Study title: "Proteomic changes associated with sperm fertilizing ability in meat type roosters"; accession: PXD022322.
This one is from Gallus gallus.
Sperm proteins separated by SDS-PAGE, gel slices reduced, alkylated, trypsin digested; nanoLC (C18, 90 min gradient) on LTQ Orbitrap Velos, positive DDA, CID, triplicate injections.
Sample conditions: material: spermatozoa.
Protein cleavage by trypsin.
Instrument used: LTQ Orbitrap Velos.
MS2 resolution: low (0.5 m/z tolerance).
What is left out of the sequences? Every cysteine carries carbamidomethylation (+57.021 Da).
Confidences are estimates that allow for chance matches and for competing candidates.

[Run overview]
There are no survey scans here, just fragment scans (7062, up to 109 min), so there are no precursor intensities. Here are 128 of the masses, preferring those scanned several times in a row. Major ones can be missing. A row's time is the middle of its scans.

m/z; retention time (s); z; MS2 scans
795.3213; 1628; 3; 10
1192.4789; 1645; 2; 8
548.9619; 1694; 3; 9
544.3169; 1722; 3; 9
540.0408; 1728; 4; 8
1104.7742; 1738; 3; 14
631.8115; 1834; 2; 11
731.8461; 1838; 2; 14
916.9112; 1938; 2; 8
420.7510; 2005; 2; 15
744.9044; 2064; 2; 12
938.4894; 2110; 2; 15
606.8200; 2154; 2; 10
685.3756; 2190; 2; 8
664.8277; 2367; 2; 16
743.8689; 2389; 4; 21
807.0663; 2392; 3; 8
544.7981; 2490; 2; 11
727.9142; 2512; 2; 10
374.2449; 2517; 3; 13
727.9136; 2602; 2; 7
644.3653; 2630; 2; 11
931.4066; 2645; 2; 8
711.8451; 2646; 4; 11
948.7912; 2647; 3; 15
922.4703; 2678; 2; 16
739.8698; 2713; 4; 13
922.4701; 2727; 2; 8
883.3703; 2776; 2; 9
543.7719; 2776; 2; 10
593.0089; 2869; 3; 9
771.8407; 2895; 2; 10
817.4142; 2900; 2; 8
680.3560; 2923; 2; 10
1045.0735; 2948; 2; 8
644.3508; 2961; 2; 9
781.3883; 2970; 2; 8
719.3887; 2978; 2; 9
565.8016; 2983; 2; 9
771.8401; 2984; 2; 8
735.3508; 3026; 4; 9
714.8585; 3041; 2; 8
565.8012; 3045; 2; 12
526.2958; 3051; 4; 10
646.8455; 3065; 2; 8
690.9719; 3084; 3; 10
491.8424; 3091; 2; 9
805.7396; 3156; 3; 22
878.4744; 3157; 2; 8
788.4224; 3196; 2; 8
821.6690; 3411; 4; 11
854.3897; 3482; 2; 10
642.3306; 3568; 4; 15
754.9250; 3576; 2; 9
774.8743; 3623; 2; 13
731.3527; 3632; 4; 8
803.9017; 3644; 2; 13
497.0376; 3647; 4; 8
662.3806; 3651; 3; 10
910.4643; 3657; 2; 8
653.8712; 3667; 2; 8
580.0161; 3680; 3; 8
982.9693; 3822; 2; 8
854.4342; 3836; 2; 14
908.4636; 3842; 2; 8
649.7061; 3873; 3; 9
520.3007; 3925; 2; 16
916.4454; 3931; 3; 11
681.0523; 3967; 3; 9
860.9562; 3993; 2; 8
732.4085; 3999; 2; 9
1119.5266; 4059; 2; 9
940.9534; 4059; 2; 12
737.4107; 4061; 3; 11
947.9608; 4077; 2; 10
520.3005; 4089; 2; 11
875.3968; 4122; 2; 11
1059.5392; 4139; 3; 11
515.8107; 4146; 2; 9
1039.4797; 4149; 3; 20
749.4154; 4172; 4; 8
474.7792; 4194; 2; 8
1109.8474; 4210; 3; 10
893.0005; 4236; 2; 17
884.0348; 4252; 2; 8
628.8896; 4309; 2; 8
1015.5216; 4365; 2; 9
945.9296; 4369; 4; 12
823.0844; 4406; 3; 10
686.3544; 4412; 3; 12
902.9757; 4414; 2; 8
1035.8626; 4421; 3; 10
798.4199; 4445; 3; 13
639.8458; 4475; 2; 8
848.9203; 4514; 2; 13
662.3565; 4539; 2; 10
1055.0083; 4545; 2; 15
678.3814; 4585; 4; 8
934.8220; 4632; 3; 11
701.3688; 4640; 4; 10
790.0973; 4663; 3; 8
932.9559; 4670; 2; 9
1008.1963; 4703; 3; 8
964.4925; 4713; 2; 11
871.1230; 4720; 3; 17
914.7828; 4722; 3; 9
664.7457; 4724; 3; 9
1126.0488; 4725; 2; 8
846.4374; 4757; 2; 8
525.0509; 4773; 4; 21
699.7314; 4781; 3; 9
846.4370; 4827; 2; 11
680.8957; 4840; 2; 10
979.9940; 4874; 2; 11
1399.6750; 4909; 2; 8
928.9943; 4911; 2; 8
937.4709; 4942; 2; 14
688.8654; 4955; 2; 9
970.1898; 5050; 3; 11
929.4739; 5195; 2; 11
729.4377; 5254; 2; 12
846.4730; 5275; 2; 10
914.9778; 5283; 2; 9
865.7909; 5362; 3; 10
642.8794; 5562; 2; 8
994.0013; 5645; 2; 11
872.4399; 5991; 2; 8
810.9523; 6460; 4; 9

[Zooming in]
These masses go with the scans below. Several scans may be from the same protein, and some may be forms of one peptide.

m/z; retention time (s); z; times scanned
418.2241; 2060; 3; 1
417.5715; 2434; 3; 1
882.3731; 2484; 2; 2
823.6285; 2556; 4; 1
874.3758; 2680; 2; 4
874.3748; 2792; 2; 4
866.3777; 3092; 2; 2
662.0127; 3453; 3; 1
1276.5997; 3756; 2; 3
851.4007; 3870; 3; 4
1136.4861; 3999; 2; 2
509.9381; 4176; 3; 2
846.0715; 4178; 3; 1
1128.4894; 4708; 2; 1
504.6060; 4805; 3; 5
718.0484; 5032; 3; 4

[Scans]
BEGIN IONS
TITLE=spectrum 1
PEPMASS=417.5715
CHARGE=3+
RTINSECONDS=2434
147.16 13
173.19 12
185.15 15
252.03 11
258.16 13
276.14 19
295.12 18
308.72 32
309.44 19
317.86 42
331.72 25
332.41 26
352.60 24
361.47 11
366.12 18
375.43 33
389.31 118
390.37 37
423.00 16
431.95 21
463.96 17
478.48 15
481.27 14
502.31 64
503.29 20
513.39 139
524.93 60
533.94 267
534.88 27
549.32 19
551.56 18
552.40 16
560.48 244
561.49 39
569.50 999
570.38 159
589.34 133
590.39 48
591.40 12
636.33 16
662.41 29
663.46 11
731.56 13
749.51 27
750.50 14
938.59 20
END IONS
Likeliest peptide: IAKGYESLLEK
Assignment confidence: very high
From: Albumin (ALB, P19121)
Ion assignments:
389.31,y3
502.31,y4
589.34,y5
938.59,y8
533.94,y9++
569.50,y10++
662.41,b6
331.72,b6++
749.51,b7
375.43,b7++
431.95,b8++
524.93,y9-H2O++
560.48,y10-H2O++
390.37,y3 isotope
503.29,y4 isotope
590.39,y5 isotope
663.46,b6 isotope
750.50,b7 isotope

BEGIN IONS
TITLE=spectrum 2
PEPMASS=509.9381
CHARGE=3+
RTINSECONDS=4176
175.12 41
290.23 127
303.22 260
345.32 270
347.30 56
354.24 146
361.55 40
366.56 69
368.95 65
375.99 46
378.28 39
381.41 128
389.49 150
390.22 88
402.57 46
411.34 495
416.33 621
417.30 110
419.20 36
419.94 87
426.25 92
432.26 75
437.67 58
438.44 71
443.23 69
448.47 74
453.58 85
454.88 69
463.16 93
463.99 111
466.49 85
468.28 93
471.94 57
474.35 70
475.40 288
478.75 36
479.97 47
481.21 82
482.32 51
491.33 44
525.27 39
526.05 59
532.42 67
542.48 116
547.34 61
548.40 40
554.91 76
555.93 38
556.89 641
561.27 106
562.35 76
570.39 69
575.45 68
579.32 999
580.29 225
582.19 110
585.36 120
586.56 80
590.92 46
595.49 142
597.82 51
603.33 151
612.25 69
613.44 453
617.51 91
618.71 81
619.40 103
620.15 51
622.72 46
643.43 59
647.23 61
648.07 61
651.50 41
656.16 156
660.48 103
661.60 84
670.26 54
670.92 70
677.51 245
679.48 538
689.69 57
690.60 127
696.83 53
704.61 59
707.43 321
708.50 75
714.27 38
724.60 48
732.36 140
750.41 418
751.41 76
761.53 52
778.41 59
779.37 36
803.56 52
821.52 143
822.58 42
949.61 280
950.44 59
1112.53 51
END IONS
Likeliest peptide: AVAM[Oxidation]ITFAQYLQR
Assignment confidence: very high
From: Albumin (ALB, P19121)
Ion assignments:
175.12,y1
303.22,y2
416.33,y3
579.32,y4
290.23,y4++
707.43,y5
354.24,y5++
778.41,y6
463.16,y7++
570.39,y9++
679.48,y11++
603.33,b6
750.41,b7
821.52,b8
411.34,b8++
949.61,b9
475.40,b9++
1112.53,b10
556.89,b10++
613.44,b11++
677.51,b12++
585.36,b6-H2O
466.49,b9-H2O++
561.27,y4-H2O or y9-H2O++
417.30,y3 isotope
580.29,y4 isotope
708.50,y5 isotope
751.41,b7 isotope
779.37,y6 isotope
822.58,b8 isotope
950.44,b9 isotope

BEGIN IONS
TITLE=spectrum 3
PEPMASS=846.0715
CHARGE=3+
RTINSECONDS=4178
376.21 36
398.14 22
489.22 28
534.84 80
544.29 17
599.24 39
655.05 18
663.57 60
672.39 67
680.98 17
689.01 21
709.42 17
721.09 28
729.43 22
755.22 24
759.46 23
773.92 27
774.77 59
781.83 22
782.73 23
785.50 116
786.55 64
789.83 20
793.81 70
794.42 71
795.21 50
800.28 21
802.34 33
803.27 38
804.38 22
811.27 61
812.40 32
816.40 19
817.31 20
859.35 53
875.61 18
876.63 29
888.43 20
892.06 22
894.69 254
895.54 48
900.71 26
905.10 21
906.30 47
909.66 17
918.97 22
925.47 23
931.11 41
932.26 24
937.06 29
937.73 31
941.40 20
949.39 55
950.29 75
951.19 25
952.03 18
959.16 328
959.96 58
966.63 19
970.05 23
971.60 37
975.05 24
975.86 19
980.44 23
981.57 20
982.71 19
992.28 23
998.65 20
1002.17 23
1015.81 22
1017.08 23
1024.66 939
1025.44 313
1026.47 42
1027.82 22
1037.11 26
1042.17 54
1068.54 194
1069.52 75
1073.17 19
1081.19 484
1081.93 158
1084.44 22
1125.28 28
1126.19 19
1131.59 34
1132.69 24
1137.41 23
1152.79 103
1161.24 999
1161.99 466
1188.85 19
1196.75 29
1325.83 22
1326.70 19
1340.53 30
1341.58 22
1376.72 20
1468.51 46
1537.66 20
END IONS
Likeliest peptide: SQCIMEAEFDEKPADLPSLVEK
Assignment confidence: very high
From: Albumin (ALB, P19121)
Ion assignments:
672.39,y6
785.50,y7
971.60,y9
1068.54,y10
534.84,y10++
1196.75,y11
1325.83,y12
663.57,y12++
794.42,y14++
894.69,y16++
959.16,y17++
1024.66,y18++
1081.19,y19++
1161.24,y20++
376.21,b3
489.22,b4
949.39,b8
1340.53,b11
1468.51,b12
1081.93,b19++
802.34,b7-H2O
803.27,b7-NH3
786.55,y7 isotope
804.38,b7-NH3 isotope
1069.52,y10 isotope
1326.70,y12 isotope
1341.58,b11 isotope

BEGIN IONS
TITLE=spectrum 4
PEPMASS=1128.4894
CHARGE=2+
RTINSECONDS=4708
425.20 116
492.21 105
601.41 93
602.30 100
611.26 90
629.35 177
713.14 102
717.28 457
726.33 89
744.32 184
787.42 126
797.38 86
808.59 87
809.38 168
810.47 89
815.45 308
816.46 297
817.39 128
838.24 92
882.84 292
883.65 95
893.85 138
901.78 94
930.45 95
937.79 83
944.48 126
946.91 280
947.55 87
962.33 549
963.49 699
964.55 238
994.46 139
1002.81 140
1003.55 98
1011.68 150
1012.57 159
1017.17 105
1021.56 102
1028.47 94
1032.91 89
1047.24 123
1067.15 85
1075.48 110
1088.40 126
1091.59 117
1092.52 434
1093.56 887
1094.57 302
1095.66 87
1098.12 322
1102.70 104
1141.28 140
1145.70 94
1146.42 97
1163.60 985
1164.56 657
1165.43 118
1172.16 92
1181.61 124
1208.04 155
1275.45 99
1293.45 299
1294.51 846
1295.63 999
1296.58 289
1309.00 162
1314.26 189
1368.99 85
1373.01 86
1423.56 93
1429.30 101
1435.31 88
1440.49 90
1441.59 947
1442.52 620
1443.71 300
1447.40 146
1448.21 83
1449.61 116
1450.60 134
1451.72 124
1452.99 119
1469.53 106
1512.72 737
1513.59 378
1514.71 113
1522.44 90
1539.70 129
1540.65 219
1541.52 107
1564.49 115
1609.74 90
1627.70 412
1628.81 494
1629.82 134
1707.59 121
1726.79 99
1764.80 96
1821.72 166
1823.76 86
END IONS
Likeliest peptide: SFEAGHDAFMAEFVYEYSR
Assignment confidence: very high
From: Albumin (ALB, P19121)
Ion assignments:
425.20,y3
717.28,y5
963.49,y7
1092.52,y8
1163.60,y9
1294.51,y10
1441.59,y11
1512.72,y12
1627.70,y13
1764.80,y14
1821.72,y15
946.91,y16++
1011.68,y17++
492.21,b5
629.35,b6
744.32,b7
815.45,b8
962.33,b9
1093.56,b10
1293.45,b12
1440.49,b13
1539.70,b14
1609.74,y13-H2O
611.26,b6-H2O
726.33,b7-H2O
797.38,b8-H2O
944.48,b9-H2O
1275.45,b12-H2O
601.41,a6
787.42,a8
1075.48,b10-H2O or y8-NH3
1146.42,b11-H2O or y9-NH3
964.55,y7 isotope
1094.57,b10 isotope
1442.52,y11 isotope
1513.59,y12 isotope
1628.81,y13 isotope

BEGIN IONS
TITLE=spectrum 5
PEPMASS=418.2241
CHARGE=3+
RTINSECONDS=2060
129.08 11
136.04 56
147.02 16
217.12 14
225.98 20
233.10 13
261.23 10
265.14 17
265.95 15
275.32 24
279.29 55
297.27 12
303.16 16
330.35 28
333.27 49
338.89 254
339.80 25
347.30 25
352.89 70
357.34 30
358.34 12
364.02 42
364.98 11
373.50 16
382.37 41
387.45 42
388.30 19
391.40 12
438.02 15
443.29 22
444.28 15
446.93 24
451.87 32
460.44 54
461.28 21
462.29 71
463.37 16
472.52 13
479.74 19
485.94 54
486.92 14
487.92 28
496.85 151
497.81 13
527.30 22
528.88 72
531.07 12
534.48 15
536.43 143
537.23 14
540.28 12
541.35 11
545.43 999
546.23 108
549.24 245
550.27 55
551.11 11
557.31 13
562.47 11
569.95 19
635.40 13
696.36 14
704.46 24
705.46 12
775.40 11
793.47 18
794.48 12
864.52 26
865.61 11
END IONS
Likeliest peptide: YPKAPFSEVSK
Assignment confidence: very high
From: Albumin (ALB, P19121)
Ion assignments:
333.27,y3
462.29,y4
549.24,y5
275.32,y5++
864.52,y8
496.85,y9++
545.43,y10++
460.44,b4
279.29,b5++
704.46,b6
352.89,b6++
487.92,y9-H2O++
536.43,y10-H2O++
443.29,b4-NH3
451.87,b8-H2O++
461.28,b4 isotope
463.37,y4 isotope
550.27,y5 isotope
705.46,b6 isotope
865.61,y8 isotope

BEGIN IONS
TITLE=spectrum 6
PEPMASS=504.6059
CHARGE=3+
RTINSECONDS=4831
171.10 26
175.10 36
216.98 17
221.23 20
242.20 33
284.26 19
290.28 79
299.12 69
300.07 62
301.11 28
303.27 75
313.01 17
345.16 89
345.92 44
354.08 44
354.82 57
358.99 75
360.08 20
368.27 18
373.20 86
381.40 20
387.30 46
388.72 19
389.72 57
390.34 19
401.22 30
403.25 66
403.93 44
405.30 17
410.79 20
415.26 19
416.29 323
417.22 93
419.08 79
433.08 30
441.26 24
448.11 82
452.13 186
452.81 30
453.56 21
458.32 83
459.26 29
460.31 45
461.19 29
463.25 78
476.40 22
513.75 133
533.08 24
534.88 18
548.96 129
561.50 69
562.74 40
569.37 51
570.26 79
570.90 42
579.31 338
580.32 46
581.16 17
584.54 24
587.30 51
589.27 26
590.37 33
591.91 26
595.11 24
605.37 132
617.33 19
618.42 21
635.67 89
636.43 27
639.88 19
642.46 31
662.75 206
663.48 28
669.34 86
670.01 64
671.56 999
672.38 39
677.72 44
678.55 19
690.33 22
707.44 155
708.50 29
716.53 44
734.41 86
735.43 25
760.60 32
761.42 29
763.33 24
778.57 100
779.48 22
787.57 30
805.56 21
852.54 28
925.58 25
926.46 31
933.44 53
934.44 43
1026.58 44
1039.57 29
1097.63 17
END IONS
Against scan 2, this peptide measures about 16.00 Da lighter. Recurring here: that scan's y1, y2, y3, y4, y5, y6 and y7++. Moved by the same mass, divided by the ion's charge: scan 2's b6 to 587.30, b7 to 734.41, b8 to 805.56, b8++ to 403.25, b9 to 933.44.
Likeliest peptide: AVAMITFAQYLQR
Assignment confidence: very high
From: Albumin (ALB, P19121)
Ion assignments:
175.10,y1
303.27,y2
416.29,y3
579.31,y4
707.44,y5
778.57,y6
389.72,y6++
925.58,y7
463.25,y7++
1026.58,y8
513.75,y8++
635.67,y10++
671.56,y11++
171.10,b2
242.20,b3
373.20,b4
587.30,b6
734.41,b7
805.56,b8
403.25,b8++
933.44,b9
548.96,b10++
605.37,b11++
669.34,b12++
569.37,b6-H2O
458.32,a5 or b9-H2O++
417.22,y3 isotope
580.32,y4 isotope
708.50,y5 isotope
735.43,b7 isotope
779.48,y6 isotope

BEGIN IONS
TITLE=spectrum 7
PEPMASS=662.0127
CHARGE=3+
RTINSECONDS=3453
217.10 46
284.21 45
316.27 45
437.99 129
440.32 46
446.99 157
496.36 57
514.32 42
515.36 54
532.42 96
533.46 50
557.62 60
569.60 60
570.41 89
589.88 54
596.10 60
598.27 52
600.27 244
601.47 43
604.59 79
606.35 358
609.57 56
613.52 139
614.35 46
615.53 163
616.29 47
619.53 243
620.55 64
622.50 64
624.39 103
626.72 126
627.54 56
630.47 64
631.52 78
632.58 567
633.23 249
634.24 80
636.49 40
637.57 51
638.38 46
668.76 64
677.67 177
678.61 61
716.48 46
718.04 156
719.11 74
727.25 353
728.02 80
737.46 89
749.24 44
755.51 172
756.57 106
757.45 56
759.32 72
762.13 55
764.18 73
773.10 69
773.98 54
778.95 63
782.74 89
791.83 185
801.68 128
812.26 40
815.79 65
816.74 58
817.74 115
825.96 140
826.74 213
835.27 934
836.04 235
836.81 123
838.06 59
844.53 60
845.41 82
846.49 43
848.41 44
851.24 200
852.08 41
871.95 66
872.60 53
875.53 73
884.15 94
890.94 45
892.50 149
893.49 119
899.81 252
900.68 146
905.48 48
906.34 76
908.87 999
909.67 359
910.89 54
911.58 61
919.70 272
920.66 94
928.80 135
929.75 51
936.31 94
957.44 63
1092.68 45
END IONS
Likeliest peptide: APFSEVSKFVHDSIGVHK
Assignment confidence: very high
From: Albumin (ALB, P19121)
Ion assignments:
284.21,y2
440.32,y4
755.51,y7
892.50,y8
446.99,y8++
496.36,y9++
677.67,y12++
727.25,y13++
791.83,y14++
835.27,y15++
908.87,y16++
316.27,b3
532.42,b5
1092.68,b10
615.53,b11++
716.48,b13++
801.68,b15++
851.24,b16++
919.70,b17++
737.46,y7-H2O
632.58,y17-H2O+++
606.35,y16+++ or b11-H2O++
613.52,b17+++ or b6-H2O
756.57,y7 isotope

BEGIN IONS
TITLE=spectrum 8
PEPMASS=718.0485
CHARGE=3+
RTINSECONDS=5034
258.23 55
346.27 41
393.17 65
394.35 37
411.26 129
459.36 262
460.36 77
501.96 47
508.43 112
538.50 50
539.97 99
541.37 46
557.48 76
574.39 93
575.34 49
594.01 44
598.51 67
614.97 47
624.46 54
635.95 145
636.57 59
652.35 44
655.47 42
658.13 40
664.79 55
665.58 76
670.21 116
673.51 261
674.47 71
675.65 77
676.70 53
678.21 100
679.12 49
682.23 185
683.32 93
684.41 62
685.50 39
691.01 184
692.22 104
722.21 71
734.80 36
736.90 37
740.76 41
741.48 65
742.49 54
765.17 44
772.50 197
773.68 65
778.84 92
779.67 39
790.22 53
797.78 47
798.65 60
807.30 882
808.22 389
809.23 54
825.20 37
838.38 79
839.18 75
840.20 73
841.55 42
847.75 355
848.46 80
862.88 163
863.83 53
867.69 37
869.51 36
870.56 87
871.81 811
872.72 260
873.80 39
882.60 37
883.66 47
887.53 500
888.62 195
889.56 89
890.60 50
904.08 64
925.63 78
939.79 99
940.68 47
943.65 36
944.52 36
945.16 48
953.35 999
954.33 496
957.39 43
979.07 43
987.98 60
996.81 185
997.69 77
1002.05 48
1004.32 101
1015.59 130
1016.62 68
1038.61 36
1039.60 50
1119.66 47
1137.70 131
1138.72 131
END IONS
Likeliest peptide: CSYEGLSKLVKDVVDLAQK
Assignment confidence: very high
From: Albumin (ALB, P19121)
Ion assignments:
346.27,y3
459.36,y4
574.39,y5
673.51,y6
772.50,y7
887.53,y8
1015.59,y9
508.43,y9++
778.84,y14++
807.30,y15++
871.81,y16++
953.35,y17++
635.95,y17+++
996.81,y18++
411.26,b3
1038.61,b9
1137.70,b10
691.01,b12++
847.75,b15++
939.79,b17++
258.23,y2-NH3
655.47,y6-H2O
869.51,y8-H2O
870.56,y8-NH3
393.17,b3-H2O
1119.66,b10-H2O
460.36,y4 isotope
674.47,y6 isotope
773.68,y7 isotope
888.62,y8 isotope
1016.62,y9 isotope

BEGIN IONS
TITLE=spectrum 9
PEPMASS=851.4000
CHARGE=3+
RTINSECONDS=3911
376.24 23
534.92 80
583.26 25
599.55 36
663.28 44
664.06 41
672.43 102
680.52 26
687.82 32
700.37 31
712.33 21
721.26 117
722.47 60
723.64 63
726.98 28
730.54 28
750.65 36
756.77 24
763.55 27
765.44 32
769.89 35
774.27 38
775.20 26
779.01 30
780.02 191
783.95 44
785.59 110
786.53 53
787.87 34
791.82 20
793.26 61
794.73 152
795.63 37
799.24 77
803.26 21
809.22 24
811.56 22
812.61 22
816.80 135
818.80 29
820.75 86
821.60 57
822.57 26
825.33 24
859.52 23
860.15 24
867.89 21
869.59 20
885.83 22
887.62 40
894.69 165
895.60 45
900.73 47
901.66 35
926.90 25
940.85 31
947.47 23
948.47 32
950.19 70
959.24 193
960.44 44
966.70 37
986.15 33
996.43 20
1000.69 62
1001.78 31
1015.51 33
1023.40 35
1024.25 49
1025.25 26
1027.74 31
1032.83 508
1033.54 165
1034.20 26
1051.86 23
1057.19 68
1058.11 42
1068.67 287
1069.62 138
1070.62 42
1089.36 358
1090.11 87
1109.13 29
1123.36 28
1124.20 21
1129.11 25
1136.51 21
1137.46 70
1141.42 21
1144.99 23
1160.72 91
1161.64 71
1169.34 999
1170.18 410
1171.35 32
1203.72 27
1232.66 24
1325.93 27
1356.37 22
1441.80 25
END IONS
Against scan 3, the neutral mass is about 15.99 Da heavier. The peaks in common include scan 3's y6, y7, y10, y10++, y12, y14++, y16++ and y17++. Shifted by that mass, divided by the ion's charge: scan 3's y18++ to 1032.83, y19++ to 1089.36, y20++ to 1169.34.
Likeliest peptide: SQCIM[Oxidation]EAEFDEKPADLPSLVEK
Assignment confidence: very high
From: Albumin (ALB, P19121)
Ion assignments:
672.43,y6
785.59,y7
1068.67,y10
534.92,y10++
1325.93,y12
721.26,y13++
794.73,y14++
894.69,y16++
959.24,y17++
1032.83,y18++
1089.36,y19++
1169.34,y20++
780.02,y20+++
376.24,b3
765.44,b6
816.80,y21-H2O+++ or y21-NH3+++
786.53,y7 isotope
1069.62,y10 isotope

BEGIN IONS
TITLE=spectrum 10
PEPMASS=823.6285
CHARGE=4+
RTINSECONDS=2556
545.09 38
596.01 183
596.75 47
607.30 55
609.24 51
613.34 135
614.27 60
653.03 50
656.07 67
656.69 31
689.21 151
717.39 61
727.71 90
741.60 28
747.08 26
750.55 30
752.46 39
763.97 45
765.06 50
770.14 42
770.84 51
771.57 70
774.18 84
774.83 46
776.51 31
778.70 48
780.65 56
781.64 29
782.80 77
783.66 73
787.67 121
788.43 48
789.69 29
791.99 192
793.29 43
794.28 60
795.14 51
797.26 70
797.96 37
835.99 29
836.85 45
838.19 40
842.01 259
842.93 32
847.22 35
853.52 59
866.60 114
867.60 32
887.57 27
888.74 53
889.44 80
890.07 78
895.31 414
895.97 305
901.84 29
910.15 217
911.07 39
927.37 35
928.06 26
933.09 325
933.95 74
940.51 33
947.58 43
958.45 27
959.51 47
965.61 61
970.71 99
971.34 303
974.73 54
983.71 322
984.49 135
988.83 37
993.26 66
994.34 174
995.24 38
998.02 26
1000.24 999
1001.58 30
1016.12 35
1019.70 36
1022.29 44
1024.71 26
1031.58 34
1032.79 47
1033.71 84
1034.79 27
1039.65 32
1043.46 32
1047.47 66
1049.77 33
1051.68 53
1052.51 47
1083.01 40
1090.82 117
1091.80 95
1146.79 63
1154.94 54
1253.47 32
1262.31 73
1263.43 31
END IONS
Likeliest peptide: M[Oxidation]M[Oxidation]SNLCSQQDVFSGKIKDCCEKPIVER
Assignment confidence: very high
From: Albumin (ALB, P19121)
Ion assignments:
613.34,y5
596.01,y9++
774.18,y12++
866.60,y14++
910.15,y15++
983.71,y16++
689.21,y17+++
1090.82,y18++
727.71,y18+++
842.01,y21+++
895.31,y22+++
933.09,y23+++
1000.24,y25+++
609.24,b5
614.27,y5 isotope

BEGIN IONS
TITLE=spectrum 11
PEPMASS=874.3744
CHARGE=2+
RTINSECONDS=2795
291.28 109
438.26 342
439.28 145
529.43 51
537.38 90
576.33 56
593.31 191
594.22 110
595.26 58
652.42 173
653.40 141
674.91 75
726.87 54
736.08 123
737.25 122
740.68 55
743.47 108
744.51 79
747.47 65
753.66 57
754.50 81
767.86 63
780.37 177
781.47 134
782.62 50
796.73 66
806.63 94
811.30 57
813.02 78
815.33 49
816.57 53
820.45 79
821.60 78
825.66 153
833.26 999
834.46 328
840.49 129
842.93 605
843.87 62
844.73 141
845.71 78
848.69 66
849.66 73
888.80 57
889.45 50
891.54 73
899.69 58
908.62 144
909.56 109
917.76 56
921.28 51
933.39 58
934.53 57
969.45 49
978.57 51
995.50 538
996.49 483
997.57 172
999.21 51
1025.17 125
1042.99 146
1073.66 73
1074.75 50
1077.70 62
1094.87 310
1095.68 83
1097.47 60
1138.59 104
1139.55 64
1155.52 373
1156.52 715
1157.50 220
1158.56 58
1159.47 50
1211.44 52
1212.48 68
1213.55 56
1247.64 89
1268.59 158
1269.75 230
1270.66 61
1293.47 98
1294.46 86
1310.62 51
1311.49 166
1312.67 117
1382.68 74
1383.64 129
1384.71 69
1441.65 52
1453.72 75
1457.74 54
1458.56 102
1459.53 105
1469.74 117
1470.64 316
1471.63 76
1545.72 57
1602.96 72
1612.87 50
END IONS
Likeliest peptide: M[Oxidation]MSNLCSQQDVFSGK
Assignment confidence: low
Not ruled out: MM[Oxidation]SNLCSQQDVFSGK [low]
From: Albumin (ALB, P19121)
Ion assignments for the first candidate:
291.28,y3
438.26,y4
537.38,y5
652.42,y6
780.37,y7
908.62,y8
995.50,y9
1155.52,y10
1268.59,y11
1382.68,y12
1469.74,y13
593.31,b5
1211.44,b10
1310.62,b11
1457.74,b12
1138.59,y10-NH3
576.33,b5-NH3
1293.47,b11-NH3
1139.55,y10-NH3 isotope
1294.46,b11-NH3 isotope

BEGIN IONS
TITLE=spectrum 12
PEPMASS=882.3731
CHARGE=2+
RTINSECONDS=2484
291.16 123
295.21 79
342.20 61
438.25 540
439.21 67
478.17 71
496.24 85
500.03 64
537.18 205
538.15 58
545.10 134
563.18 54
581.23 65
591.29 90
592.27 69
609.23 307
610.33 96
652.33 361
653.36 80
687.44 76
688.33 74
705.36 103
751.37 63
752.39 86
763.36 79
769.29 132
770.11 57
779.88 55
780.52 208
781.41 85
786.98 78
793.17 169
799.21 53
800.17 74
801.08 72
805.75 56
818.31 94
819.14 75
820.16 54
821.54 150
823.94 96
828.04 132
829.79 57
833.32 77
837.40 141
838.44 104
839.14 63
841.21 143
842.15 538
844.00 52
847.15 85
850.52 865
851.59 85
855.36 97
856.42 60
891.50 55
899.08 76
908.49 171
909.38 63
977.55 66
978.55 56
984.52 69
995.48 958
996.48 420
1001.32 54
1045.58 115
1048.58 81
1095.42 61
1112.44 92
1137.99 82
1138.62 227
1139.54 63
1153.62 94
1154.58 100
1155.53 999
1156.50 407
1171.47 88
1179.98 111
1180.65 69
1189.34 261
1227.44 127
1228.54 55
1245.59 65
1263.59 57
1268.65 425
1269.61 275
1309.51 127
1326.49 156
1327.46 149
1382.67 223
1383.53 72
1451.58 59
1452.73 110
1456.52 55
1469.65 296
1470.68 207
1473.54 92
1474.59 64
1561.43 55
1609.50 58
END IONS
Likeliest peptide: M[Oxidation]M[Oxidation]SNLCSQQDVFSGK
Assignment confidence: very high
From: Albumin (ALB, P19121)
Ion assignments:
291.16,y3
438.25,y4
537.18,y5
652.33,y6
780.52,y7
908.49,y8
995.48,y9
1155.53,y10
1268.65,y11
1382.67,y12
1469.65,y13
295.21,b2
496.24,b4
609.23,b5
769.29,b6
1112.44,b9
1227.44,b10
1326.49,b11
1473.54,b12
763.36,y7-NH3
891.50,y8-NH3
977.55,y9-H2O
1451.58,y13-H2O
1452.73,y13-NH3
478.17,b4-H2O
591.29,b5-H2O
751.37,b6-H2O
752.39,b6-NH3
1095.42,b9-NH3
1309.51,b11-NH3
1456.52,b12-NH3
581.23,a5
439.21,y4 isotope
538.15,y5 isotope
610.33,b5 isotope
653.36,y6 isotope
770.11,b6 isotope
781.41,y7 isotope
909.38,y8 isotope
996.48,y9 isotope
1156.50,y10 isotope
1228.54,b10 isotope
1269.61,y11 isotope
1327.46,b11 isotope
1383.53,y12 isotope
1470.68,y13 isotope
1474.59,b12 isotope

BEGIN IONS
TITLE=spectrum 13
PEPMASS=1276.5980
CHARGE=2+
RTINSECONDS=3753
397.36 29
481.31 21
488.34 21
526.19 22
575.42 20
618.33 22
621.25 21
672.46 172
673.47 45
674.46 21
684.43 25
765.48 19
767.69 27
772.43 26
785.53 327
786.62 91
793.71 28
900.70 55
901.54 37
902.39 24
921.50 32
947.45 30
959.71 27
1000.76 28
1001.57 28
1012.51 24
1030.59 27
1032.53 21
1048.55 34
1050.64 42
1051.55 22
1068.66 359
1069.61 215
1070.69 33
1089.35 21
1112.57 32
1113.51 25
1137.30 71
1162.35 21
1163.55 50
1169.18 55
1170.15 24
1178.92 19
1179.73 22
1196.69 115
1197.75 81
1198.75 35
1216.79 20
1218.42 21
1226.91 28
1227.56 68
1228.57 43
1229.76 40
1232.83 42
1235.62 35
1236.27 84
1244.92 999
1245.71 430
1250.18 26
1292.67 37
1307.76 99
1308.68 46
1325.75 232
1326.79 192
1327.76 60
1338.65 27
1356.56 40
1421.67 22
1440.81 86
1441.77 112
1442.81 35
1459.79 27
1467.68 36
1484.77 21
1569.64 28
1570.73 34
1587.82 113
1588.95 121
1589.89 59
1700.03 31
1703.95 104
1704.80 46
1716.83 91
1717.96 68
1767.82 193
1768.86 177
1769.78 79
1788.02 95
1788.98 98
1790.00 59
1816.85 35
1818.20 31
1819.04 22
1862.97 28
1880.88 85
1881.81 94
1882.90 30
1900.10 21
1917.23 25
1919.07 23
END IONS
The same neutral mass as scan 9, at another charge, but 3 min earlier. The peaks in common include scan 9's b6, y6, y7, y10, y12, y18++ and y20++.
Likeliest peptide: SQCIM[Oxidation]EAEFDEKPADLPSLVEK
Assignment confidence: very high
From: Albumin (ALB, P19121)
Ion assignments:
488.34,y4
575.42,y5
672.46,y6
785.53,y7
900.70,y8
1068.66,y10
1196.69,y11
1325.75,y12
1440.81,y13
1587.82,y14
1716.83,y15
1788.02,y16
1032.53,y18++
1169.18,y20++
765.48,b6
1112.57,b9
1227.56,b10
1356.56,b11
1484.77,b12
1767.82,b15
1880.88,b16
1050.64,y10-H2O
1178.92,y11-H2O
1179.73,y11-NH3
1307.76,y12-H2O
618.33,b5-H2O
947.45,b8-H2O
1467.68,b12-NH3
673.47,y6 isotope
786.62,y7 isotope
901.54,y8 isotope
1069.61,y10 isotope
1113.51,b9 isotope
1197.75,y11 isotope
1228.57,b10 isotope
1326.79,y12 isotope
1588.95,y14 isotope
1717.96,y15 isotope
1768.86,b15 isotope
1788.98,y16 isotope
1881.81,b16 isotope

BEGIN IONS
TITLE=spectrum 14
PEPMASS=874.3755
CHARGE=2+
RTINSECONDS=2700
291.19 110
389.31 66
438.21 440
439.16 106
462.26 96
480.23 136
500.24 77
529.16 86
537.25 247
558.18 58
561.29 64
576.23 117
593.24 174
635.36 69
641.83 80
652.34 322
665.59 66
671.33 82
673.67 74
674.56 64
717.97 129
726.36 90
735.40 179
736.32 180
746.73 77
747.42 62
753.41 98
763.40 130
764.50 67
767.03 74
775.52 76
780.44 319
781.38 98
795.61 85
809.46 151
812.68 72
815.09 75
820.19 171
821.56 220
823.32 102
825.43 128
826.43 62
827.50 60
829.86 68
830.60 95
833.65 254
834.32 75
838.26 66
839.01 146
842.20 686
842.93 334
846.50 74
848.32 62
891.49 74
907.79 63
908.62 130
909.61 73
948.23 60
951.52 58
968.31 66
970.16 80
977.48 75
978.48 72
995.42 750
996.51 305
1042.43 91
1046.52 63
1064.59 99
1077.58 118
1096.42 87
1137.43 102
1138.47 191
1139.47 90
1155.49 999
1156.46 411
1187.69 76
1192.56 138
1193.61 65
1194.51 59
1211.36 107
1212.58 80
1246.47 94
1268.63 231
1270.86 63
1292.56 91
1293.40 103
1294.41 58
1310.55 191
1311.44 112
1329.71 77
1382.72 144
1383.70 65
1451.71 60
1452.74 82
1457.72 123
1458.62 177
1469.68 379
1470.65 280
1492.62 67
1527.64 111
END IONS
Against scan 12, this peptide measures about 16.00 Da lighter. Shared peaks include that scan's y5, y6, y7, y9, y10, y11, y12 and y13. Moved by the same mass: scan 12's b4 to 480.23, b5 to 593.24, b6 to 753.41, b9 to 1096.42, b10 to 1211.36.
Likeliest peptide: MM[Oxidation]SNLCSQQDVFSGK
Assignment confidence: moderate
Not ruled out: M[Oxidation]MSNLCSQQDVFSGK [very low]
From: Albumin (ALB, P19121)
Ion assignments for the first candidate:
291.19,y3
438.21,y4
537.25,y5
652.34,y6
780.44,y7
995.42,y9
1155.49,y10
1268.63,y11
1382.72,y12
1469.68,y13
480.23,b4
593.24,b5
753.41,b6
968.31,b8
1096.42,b9
1211.36,b10
1310.55,b11
1457.72,b12
635.36,y6-NH3
763.40,y7-NH3
891.49,y8-NH3
977.48,y9-H2O
1138.47,y10-NH3
1451.71,y13-H2O
576.23,b5-NH3
736.32,b6-NH3
823.32,b7-NH3
1292.56,b11-H2O
1527.64,b13-NH3
735.40,y13++ or b6-H2O
439.16,y4 isotope
764.50,y7-NH3 isotope
781.38,y7 isotope
996.51,y9 isotope
1139.47,y10-NH3 isotope
1156.46,y10 isotope
1311.44,b11 isotope
1383.70,y12 isotope
1470.65,y13 isotope

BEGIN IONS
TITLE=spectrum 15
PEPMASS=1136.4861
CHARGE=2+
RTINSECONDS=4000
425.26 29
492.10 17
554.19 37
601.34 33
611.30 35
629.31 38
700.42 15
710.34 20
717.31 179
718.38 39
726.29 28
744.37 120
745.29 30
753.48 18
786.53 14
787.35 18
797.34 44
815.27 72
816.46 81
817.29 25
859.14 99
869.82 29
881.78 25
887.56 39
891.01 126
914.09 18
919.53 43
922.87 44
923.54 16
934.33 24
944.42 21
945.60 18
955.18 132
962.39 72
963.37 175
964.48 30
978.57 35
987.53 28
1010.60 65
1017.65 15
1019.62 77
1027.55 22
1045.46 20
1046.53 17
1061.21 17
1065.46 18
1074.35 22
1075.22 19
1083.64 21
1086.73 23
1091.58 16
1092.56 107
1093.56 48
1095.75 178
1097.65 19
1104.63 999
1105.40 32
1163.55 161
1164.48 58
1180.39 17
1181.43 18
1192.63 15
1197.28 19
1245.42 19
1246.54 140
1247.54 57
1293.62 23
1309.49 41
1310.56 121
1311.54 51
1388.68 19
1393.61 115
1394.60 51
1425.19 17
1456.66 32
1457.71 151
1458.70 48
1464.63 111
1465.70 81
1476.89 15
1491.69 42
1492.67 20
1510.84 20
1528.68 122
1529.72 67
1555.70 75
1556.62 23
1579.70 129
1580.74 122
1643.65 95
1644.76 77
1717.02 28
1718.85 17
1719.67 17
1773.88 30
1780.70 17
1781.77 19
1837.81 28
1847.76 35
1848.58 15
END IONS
Against scan 4, the neutral mass is about 15.99 Da heavier. Recurring here: scan 4's b7, b8, b9, y3, y5, y7, y8 and y9. Moved by the same mass: that scan's b12 to 1309.49, b13 to 1456.66, b14 to 1555.70, y10 to 1310.56, y11 to 1457.71.
Likeliest peptide: SFEAGHDAFM[Oxidation]AEFVYEYSR
Assignment confidence: very high
From: Albumin (ALB, P19121)
Ion assignments:
425.26,y3
554.19,y4
717.31,y5
816.46,y6
963.37,y7
1092.56,y8
1163.55,y9
1310.56,y10
1457.71,y11
1528.68,y12
1643.65,y13
891.01,y14++
1837.81,y15
919.53,y15++
955.18,y16++
1019.62,y17++
629.31,b6
744.37,b7
815.27,b8
962.39,b9
1309.49,b12
1456.66,b13
1555.70,b14
1847.76,b16
1293.62,y10-NH3
611.30,b6-H2O
726.29,b7-H2O
797.34,b8-H2O
944.42,b9-H2O
601.34,a6
718.38,y5 isotope
745.29,b7 isotope
817.29,y6 isotope
964.48,y7 isotope
1093.56,y8 isotope
1164.48,y9 isotope
1311.54,y10 isotope
1458.70,y11 isotope
1529.72,y12 isotope
1556.62,b14 isotope
1644.76,y13 isotope
1848.58,b16 isotope

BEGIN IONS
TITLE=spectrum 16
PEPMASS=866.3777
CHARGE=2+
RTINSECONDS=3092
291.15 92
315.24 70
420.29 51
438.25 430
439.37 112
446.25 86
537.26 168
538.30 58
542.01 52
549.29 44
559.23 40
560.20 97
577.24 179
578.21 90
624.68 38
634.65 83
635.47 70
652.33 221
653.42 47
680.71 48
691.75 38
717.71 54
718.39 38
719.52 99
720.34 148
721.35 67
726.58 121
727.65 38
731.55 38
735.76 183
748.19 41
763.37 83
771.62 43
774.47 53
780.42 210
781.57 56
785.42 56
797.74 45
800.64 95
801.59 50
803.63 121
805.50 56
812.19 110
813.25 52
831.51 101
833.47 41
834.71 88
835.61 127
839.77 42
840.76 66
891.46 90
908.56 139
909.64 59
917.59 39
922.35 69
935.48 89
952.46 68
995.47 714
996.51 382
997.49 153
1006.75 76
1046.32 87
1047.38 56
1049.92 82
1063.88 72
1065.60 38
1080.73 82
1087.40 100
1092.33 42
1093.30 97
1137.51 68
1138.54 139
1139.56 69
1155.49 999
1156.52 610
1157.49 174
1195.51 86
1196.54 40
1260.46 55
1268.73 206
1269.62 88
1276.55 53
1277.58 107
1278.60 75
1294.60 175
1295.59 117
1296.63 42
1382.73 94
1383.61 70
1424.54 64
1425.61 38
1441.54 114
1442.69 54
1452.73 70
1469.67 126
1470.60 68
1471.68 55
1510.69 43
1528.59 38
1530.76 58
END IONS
Against scan 12, this peptide measures about 31.99 Da lighter. Shared peaks include that scan's y6, y7, y8, y9, y10, y11, y12 and y13. Moved by the same mass: scan 12's b5 to 577.24, b10 to 1195.51, b11 to 1294.60, b12 to 1441.54.
Likeliest peptide: MMSNLCSQQDVFSGK
Assignment confidence: very high
From: Albumin (ALB, P19121)
Ion assignments:
291.15,y3
438.25,y4
537.26,y5
652.33,y6
780.42,y7
908.56,y8
995.47,y9
1155.49,y10
1268.73,y11
1382.73,y12
1469.67,y13
577.24,b5
952.46,b8
1195.51,b10
1294.60,b11
1441.54,b12
1528.59,b13
420.29,y4-H2O
763.37,y7-NH3
891.46,y8-NH3
1137.51,y10-H2O
1138.54,y10-NH3
1452.73,y13-NH3
446.25,b4-H2O
559.23,b5-H2O
560.20,b5-NH3
720.34,b6-NH3
1276.55,b11-H2O
1277.58,b11-NH3
1424.54,b12-NH3
1510.69,b13-H2O
549.29,a5
439.37,y4 isotope
538.30,y5 isotope
578.21,b5 isotope
653.42,y6 isotope
721.35,b6-NH3 isotope
781.57,y7 isotope
909.64,y8 isotope
996.51,y9 isotope
1139.56,y10-NH3 isotope
1156.52,y10 isotope
1196.54,b10 isotope
1269.62,y11 isotope
1278.60,b11-NH3 isotope
1295.59,b11 isotope
1383.61,y12 isotope
1425.61,b12-NH3 isotope
1442.69,b12 isotope
1470.60,y13 isotope

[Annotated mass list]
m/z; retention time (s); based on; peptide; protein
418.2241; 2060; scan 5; YPKAPFSEVSK; ALB
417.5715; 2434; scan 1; IAKGYESLLEK; ALB
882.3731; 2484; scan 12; M[Oxidation]M[Oxidation]SNLCSQQDVFSGK; ALB
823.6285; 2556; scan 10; M[Oxidation]M[Oxidation]SNLCSQQDVFSGKIKDCCEKPIVER; ALB
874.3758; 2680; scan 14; MM[Oxidation]SNLCSQQDVFSGK (site uncertain); ALB
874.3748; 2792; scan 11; M[Oxidation]MSNLCSQQDVFSGK (site uncertain); ALB
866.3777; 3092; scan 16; MMSNLCSQQDVFSGK; ALB
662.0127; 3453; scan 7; APFSEVSKFVHDSIGVHK; ALB
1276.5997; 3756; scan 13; SQCIM[Oxidation]EAEFDEKPADLPSLVEK; ALB
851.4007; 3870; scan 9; SQCIM[Oxidation]EAEFDEKPADLPSLVEK; ALB
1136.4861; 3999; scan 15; SFEAGHDAFM[Oxidation]AEFVYEYSR; ALB
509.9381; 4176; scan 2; AVAM[Oxidation]ITFAQYLQR; ALB
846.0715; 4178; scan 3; SQCIMEAEFDEKPADLPSLVEK; ALB
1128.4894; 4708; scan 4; SFEAGHDAFMAEFVYEYSR; ALB
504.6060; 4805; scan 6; AVAMITFAQYLQR; ALB
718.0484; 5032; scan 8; CSYEGLSKLVKDVVDLAQK; ALB

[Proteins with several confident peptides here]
- Scans 1, 2, 3, 4, 5, 6, 7, 8, 9, 10, 11, 12, 13, 14, 15 and 16: 9 peptides of Albumin (ALB, P19121). These scans cover residues 48-79, 251-271, 288-336, 346-364 and 377-387 of its 615 residues.